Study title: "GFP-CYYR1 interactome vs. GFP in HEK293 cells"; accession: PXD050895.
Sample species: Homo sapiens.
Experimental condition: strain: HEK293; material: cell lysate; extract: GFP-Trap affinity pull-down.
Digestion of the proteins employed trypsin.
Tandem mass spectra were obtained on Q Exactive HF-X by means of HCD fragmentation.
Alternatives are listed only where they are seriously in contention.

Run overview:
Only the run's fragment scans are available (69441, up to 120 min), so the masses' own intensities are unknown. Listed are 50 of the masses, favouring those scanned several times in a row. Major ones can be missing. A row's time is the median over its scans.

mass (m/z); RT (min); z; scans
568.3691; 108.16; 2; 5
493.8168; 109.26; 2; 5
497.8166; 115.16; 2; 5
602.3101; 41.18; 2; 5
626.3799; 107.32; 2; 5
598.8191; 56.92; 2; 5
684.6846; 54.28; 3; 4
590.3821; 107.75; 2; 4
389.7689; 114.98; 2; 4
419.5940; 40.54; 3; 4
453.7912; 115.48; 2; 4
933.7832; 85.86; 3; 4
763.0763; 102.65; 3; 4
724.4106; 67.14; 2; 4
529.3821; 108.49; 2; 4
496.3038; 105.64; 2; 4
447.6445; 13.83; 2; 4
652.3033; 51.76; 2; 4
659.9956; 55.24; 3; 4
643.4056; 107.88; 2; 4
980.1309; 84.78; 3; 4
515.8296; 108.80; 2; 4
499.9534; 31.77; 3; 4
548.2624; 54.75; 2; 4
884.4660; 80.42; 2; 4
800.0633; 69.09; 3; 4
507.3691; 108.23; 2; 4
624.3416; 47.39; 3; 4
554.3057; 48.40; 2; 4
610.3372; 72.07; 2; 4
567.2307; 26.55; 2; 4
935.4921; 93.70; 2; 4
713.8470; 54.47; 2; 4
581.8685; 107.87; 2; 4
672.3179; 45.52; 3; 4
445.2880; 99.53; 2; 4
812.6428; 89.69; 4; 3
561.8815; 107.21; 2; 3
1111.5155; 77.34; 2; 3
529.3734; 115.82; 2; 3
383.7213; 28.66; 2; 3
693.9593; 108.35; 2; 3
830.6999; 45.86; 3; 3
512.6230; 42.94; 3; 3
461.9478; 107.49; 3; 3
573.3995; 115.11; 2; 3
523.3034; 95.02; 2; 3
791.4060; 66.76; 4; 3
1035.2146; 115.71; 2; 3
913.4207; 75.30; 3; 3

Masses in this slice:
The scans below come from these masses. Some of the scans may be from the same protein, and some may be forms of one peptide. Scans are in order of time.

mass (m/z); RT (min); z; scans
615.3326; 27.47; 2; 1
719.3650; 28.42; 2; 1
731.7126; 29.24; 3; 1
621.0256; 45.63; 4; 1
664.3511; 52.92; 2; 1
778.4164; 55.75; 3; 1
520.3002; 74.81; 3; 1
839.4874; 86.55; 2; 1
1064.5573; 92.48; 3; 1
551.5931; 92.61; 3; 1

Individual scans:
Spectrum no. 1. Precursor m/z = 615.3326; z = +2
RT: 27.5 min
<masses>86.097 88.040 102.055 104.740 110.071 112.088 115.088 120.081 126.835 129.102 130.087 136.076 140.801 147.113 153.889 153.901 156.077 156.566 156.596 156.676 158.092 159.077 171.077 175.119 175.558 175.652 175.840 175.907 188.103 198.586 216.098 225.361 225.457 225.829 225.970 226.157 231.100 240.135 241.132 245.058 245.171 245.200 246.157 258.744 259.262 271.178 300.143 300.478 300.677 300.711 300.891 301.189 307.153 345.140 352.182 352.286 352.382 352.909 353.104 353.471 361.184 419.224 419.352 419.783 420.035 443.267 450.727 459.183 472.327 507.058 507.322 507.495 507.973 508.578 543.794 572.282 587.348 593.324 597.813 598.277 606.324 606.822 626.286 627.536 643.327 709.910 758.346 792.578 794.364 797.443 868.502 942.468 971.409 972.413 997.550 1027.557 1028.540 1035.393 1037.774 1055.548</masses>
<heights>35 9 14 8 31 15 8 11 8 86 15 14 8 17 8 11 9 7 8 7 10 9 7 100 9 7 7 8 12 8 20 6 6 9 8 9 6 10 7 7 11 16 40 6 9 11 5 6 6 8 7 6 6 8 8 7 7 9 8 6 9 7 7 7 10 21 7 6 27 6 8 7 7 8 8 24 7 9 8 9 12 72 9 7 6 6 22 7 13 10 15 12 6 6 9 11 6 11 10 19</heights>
Hits:
#1 NTEAARDAILR | 99%
Marked peaks: 86.10 is imm. L/I; 88.04 is imm. D; 102.06 is imm. E; 112.09 is imm. R-NH3; 158.09 is y1-NH3; 175.12 is y1; 188.10 is a2; 216.10 is b2; 271.18 is y2-NH3; 345.14 is b3; 443.27 is y8(2+); 472.33 is y4; 587.35 is y5; 606.32 is precursor-H2O(2+); 606.82 is precursor-NH3(2+); 626.29 is b6-NH3; 643.33 is b6; 758.35 is b7; 868.50 is y8-NH3; 942.47 is b9; 997.55 is y9-NH3; 1027.56 is a10; 1055.55 is b10

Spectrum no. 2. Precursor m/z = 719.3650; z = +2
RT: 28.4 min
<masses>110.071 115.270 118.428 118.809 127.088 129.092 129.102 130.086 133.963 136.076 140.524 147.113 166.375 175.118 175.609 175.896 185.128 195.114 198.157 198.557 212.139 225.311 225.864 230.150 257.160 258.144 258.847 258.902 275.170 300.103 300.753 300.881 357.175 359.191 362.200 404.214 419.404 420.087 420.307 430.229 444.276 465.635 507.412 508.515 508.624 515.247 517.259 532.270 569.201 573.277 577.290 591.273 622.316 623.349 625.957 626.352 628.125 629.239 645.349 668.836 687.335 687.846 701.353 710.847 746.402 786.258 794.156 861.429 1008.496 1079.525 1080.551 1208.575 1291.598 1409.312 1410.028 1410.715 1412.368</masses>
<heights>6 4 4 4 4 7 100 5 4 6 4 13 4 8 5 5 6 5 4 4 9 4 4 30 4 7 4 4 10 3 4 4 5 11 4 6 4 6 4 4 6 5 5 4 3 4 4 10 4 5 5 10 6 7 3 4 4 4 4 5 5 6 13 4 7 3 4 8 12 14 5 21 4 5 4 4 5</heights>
Hits:
#1 TKEAFDTIQEQK | 99%
Marked peaks: 129.10 is y1-H2O; 130.09 is y1-NH3; 147.11 is y1; 212.14 is b2-H2O; 230.15 is b2; 257.16 is y2-H2O; 258.14 is y2-NH3; 275.17 is y2; 359.19 is b3; 404.21 is y3; 430.23 is b4; 515.25 is y4-NH3; 532.27 is y4; 573.28 is b10-H2O(2+); 577.29 is b5; 645.35 is y5; 668.84 is y11(2+); 710.85 is precursor-NH3(2+); 746.40 is y6; 861.43 is y7; 1008.50 is y8; 1079.53 is y9; 1208.58 is y10; 1291.60 is b11

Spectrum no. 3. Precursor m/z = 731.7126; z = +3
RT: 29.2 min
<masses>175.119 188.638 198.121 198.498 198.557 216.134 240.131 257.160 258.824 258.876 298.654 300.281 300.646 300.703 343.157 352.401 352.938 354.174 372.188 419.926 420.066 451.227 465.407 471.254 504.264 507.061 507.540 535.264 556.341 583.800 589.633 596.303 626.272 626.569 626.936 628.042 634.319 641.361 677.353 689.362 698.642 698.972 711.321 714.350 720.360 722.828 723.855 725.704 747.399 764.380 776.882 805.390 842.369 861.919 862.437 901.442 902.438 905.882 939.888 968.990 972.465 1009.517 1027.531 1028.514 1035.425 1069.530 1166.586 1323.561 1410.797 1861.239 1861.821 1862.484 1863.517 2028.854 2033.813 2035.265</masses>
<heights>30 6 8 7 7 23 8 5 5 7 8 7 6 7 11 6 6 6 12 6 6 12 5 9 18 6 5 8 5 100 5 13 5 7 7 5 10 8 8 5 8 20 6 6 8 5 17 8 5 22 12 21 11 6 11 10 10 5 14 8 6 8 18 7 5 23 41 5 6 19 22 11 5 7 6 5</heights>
Hits:
#1 KQDVLGPSTTPPAHSSSNTIR | 99%
Marked peaks: 175.12 is y1; 240.13 is b2-NH3; 257.16 is b2; 343.16 is QDV internal; 354.17 is b3-H2O; 372.19 is b3; 451.23 is y8(2+); 471.25 is b4; 535.26 is y10(2+); 583.80 is y11(2+); 634.32 is y12(2+); 641.36 is b6; 677.35 is y6; 725.70 is precursor-H2O(3+); 764.38 is y7; 776.88 is y15(2+); 805.39 is y16(2+); 901.44 is y8; 902.44 is y8 isotope; 968.99 is y19(2+); 972.47 is y9; 1009.52 is b10-H2O; 1027.53 is b10; 1069.53 is y10; 1166.59 is y11

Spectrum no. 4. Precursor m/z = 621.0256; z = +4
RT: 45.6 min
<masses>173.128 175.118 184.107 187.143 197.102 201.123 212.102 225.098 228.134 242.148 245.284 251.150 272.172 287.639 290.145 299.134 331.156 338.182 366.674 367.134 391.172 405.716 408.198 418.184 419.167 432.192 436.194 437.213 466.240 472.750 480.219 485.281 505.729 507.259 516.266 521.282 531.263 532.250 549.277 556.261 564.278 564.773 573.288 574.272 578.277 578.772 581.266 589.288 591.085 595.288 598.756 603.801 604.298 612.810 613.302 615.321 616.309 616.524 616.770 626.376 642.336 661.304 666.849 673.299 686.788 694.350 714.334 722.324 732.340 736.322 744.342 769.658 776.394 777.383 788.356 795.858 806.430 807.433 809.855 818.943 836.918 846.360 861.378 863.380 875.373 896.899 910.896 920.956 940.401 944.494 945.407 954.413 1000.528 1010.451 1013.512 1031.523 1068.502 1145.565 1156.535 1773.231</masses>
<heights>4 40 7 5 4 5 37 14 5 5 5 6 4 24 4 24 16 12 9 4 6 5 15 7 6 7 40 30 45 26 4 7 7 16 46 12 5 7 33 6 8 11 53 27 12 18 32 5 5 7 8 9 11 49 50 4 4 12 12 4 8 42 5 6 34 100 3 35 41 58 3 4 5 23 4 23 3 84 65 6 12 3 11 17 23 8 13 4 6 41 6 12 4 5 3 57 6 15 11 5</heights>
Hits:
#1 LRRE[Dehydrated]CP[Oxidation]SDECGAGVFMASHFDR | 40%
Marked peaks: 175.12 is y1; 228.13 is AGV internal; 287.64 is y4(2+); 290.15 is y2; 331.16 is y5(2+); 366.67 is y6(2+); 432.19 is y7(2+); 437.21 is y3; 505.73 is y8(2+); 556.26 is y4-H2O; 574.27 is y4; 616.52 is precursor-H2O(4+); 616.77 is precursor-NH3(4+); 661.30 is y5; 686.79 is b13(2+); 714.33 is y6-H2O; 732.34 is y6; 736.32 is b14(2+); 769.66 is b21(3+); 809.86 is b15(2+); 846.36 is y7-NH3; 863.38 is y7; 875.37 is b16(2+); 910.90 is b17(2+); 945.41 is b18-H2O(2+); 954.41 is b18(2+); 1010.45 is y8

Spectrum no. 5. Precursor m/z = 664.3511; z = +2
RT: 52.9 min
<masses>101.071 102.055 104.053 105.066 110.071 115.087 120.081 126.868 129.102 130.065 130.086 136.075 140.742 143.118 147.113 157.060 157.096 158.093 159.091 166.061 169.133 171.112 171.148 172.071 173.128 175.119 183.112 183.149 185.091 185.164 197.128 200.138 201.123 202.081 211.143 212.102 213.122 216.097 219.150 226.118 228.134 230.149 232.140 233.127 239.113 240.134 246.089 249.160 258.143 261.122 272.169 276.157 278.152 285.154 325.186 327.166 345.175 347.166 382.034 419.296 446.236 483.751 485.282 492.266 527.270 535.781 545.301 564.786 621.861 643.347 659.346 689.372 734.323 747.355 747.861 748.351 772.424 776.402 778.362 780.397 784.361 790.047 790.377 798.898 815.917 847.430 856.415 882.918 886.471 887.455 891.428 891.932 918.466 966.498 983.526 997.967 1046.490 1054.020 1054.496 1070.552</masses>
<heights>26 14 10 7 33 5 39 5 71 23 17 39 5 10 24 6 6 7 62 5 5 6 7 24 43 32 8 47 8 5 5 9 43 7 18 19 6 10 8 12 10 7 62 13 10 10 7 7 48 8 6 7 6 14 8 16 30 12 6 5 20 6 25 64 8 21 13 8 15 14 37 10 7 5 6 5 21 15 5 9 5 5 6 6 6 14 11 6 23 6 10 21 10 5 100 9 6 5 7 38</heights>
Hits:
#1 SGISPNLNVVDGR | 99%
Marked peaks: 158.09 is y1-NH3; 175.12 is y1; 230.15 is a3; 232.14 is y2; 240.13 is b3-H2O; 258.14 is b3; 325.19 is PNL internal; 327.17 is b4-H2O; 345.18 is b4; 347.17 is y3; 446.24 is y4; 483.75 is y9-NH3(2+); 492.27 is y9(2+); 527.27 is y10-NH3(2+); 535.78 is y10(2+); 545.30 is y5; 659.35 is y6; 772.42 is y7; 886.47 is y8; 966.50 is y9-NH3; 983.53 is y9; 1070.55 is y10

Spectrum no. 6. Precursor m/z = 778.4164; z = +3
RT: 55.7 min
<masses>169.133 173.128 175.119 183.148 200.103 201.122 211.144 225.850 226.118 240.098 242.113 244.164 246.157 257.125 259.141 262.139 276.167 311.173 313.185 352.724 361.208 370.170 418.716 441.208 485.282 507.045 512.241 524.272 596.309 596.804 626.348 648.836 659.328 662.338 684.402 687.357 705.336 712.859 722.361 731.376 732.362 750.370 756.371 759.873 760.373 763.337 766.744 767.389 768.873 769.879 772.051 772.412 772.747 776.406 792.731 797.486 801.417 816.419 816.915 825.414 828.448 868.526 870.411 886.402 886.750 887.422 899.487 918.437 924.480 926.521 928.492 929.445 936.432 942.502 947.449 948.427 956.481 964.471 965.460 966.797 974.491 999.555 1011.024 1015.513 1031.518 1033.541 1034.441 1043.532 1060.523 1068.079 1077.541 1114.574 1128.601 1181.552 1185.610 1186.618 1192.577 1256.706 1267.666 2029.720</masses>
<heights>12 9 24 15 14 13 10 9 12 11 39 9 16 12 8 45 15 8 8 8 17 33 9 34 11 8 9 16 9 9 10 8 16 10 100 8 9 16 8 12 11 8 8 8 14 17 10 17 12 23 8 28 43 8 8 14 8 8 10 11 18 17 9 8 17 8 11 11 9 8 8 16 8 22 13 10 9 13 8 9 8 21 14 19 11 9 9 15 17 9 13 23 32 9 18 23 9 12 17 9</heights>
Hits:
#1 QALHSGQNQLKEMAIPVLEAR | 99%
Marked peaks: 175.12 is y1; 200.10 is b2; 246.16 is y2; 313.19 is b3; 659.33 is b12-NH3(2+); 684.40 is y6; 705.34 is b7-NH3; 722.36 is b7; 759.87 is b14-H2O(2+); 760.37 is b14-NH3(2+); 768.87 is b14(2+); 772.41 is precursor-H2O(3+); 772.75 is precursor-NH3(3+); 797.49 is y7; 816.42 is b15-H2O(2+); 816.92 is b15-NH3(2+); 825.41 is b15(2+); 868.53 is y8; 942.50 is y17(2+); 947.45 is b9-NH3; 964.47 is b9; 999.56 is y9; 1011.02 is y18(2+); 1060.52 is b10-NH3; 1077.54 is b10; 1128.60 is y10; 1256.71 is y11

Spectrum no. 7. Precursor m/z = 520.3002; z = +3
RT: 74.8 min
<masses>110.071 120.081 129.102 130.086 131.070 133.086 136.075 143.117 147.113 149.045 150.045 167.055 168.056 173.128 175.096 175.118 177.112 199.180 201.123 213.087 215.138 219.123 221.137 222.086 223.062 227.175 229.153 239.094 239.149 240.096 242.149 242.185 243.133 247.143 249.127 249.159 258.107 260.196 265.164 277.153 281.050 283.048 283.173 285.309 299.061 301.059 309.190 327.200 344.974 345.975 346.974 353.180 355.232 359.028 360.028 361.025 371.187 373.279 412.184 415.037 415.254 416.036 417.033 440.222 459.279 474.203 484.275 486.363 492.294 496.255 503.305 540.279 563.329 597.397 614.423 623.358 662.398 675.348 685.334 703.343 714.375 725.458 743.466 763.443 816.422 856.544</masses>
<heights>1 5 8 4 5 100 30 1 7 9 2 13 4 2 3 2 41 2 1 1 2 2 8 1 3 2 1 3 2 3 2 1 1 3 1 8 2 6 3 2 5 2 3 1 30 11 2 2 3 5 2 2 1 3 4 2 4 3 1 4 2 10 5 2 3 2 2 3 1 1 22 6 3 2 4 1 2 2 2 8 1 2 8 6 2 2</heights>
Hits:
#1 KTFYYLEQLILK | 99%
Marked peaks: 120.08 is imm. F; 129.10 is y1-H2O; 130.09 is y1-NH3; 136.08 is imm. Y; 147.11 is y1; 242.19 is y2-H2O; 260.20 is y2; 373.28 is y3; 486.36 is y4; 540.28 is b4; 597.40 is y5-NH3; 614.42 is y5; 675.35 is a5; 685.33 is b5-H2O; 703.34 is b5; 725.46 is y6-H2O; 743.47 is y6; 816.42 is b6; 856.54 is y7

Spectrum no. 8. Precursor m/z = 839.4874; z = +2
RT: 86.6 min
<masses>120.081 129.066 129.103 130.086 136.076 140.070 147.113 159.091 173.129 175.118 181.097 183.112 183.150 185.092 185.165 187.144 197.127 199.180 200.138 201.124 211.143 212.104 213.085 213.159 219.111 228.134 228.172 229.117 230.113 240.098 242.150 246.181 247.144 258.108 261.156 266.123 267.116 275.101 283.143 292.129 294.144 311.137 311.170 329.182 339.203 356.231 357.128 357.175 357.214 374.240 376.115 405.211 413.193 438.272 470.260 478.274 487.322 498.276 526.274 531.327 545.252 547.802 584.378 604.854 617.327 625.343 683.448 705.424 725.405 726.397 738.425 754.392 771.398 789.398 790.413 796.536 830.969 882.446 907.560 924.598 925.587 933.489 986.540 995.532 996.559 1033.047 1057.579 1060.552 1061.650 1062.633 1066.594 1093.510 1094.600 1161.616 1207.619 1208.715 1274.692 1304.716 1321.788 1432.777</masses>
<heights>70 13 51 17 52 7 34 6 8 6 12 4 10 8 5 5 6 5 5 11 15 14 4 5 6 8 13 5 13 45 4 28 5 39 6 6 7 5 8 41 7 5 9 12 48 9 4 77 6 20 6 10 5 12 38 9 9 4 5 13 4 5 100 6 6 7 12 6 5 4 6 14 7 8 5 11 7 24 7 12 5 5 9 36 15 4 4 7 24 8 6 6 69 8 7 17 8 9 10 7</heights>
Hits:
#1 [Acetyl]-SQVLFHQLVPLQVK | 99%
Marked peaks: 120.08 is imm. F; 129.10 is y1-H2O; 130.09 is y1-NH3; 147.11 is y1; 183.15 is PL-CO internal; 185.17 is VL-CO internal; 197.13 is VP internal; 200.14 is QV-CO internal; 211.14 is PL internal; 213.16 is VL internal; 228.13 is QV internal; 228.17 is y2-H2O; 230.11 is a2; 240.10 is b2-H2O; 242.15 is QL internal; 246.18 is y2; 258.11 is b2; 266.12 is HQ internal; 329.18 is a3; 339.20 is PLQ internal; 356.23 is y3-H2O; 357.18 is b3; 357.21 is y3-NH3; 374.24 is y3; 413.19 is FHQ internal; 438.27 is QLVP internal; 470.26 is b4; 478.27 is HQLV internal; 487.32 is y4; 498.28 is b8(2+); 526.27 is LFHQ internal; 531.33 is y9(2+); 547.80 is b9(2+); 584.38 is y5; 604.85 is y10(2+); 617.33 is b5; 683.45 is y6; 726.40 is a6; 754.39 is b6; 796.54 is y7; 830.97 is precursor-NH3(2+); 882.45 is b7; 907.56 is y8-NH3; 924.60 is y8; 995.53 is b8; 1061.65 is y9; 1094.60 is b9; 1208.72 is y10; 1304.72 is b11; 1321.79 is y11; 1432.78 is b12

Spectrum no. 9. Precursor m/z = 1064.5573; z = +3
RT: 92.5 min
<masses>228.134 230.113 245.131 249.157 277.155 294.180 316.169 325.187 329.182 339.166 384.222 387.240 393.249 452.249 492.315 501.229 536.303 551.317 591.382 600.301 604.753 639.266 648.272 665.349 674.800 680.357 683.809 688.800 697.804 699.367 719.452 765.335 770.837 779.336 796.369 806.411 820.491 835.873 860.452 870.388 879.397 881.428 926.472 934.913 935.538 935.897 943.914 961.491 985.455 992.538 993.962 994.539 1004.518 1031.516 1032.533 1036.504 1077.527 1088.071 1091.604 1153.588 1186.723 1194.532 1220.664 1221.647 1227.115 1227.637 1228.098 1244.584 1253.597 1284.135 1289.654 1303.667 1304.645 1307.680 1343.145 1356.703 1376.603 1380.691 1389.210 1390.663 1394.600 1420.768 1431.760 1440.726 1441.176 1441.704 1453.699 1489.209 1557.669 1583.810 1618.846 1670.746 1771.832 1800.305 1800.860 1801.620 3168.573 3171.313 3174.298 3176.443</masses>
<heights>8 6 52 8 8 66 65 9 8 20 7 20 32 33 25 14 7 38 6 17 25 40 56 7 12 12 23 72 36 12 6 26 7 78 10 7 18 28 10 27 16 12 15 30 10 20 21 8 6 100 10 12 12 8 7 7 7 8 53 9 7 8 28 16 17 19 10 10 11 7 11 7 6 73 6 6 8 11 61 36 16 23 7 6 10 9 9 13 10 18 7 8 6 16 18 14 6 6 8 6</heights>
Hits:
#1 LMAVPNLFMLETVDSVKLADKVNSSWQR | 90%
Marked peaks: 245.13 is b2; 316.17 is b3; 992.54 is b18-H2O(2+); 1004.52 is y8; 1031.52 is y18(2+); 1088.07 is y19(2+); 1153.59 is y20(2+); 1227.12 is y21(2+); 1303.67 is y11; 1380.69 is y24-NH3(2+); 1389.21 is y24(2+); 1431.76 is y12

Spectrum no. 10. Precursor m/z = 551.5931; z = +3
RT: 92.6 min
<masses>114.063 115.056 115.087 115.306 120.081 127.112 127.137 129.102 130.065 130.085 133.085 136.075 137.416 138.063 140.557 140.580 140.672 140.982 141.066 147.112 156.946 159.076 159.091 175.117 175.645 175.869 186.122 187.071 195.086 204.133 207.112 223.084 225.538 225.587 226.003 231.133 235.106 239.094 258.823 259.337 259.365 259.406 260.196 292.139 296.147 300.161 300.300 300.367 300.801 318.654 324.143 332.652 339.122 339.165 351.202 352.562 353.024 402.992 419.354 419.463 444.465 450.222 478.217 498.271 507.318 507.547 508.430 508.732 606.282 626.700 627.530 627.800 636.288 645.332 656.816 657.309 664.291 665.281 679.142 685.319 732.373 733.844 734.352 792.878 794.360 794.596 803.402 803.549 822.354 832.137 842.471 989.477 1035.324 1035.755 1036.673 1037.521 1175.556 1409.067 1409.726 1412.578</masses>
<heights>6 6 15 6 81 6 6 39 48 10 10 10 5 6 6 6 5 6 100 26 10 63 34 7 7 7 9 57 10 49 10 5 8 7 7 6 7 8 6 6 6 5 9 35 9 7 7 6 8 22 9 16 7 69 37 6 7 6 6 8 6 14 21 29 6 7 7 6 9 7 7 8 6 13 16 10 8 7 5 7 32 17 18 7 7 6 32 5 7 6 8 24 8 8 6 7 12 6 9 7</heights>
Hits:
#1 ADPGHWWASFFFGK | 99%
Marked peaks: 120.08 is imm. F; 129.10 is y1-H2O; 130.09 is y1-NH3; 147.11 is y1; 159.08 is a2; 159.09 is imm. W; 186.12 is y2-H2O; 187.07 is b2; 204.13 is y2; 292.14 is PGH internal; 351.20 is y3; 478.22 is PGHW internal; 498.27 is y4; 636.29 is a6; 645.33 is y5; 656.82 is y10(2+); 664.29 is b6; 685.32 is y11(2+); 732.37 is y6; 733.84 is y12(2+); 734.35 is y12(2+) isotope; 803.40 is y7; 989.48 is y8; 1175.56 is y9

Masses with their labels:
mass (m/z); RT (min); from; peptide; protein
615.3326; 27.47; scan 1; NTEAARDAILR; HDLBP
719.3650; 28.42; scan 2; TKEAFDTIQEQK; SASS6
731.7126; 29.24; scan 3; KQDVLGPSTTPPAHSSSNTIR; SASS6
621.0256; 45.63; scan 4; LRRE[Dehydrated]CP[Oxidation]SDECGAGVFMASHFDR (only a guess); RPS27A, if the peptide is right
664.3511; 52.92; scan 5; SGISPNLNVVDGR; SASS6
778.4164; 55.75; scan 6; QALHSGQNQLKEMAIPVLEAR; ALDH18A1
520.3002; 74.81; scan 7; KTFYYLEQLILK; NMD3
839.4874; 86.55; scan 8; [Acetyl]-SQVLFHQLVPLQVK; SASS6
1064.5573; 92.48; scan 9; LMAVPNLFMLETVDSVKLADKVNSSWQR; PLPBP
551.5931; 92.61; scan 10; ADPGHWWASFFFGK; PPDPF

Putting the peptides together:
- Scans 2, 3, 5 and 8: 4 peptides of Spindle assembly abnormal protein 6 homolog (SASS6, Q6UVJ0). These scans cover residues 2-15, 341-352 and 486-519 of its 657 residues.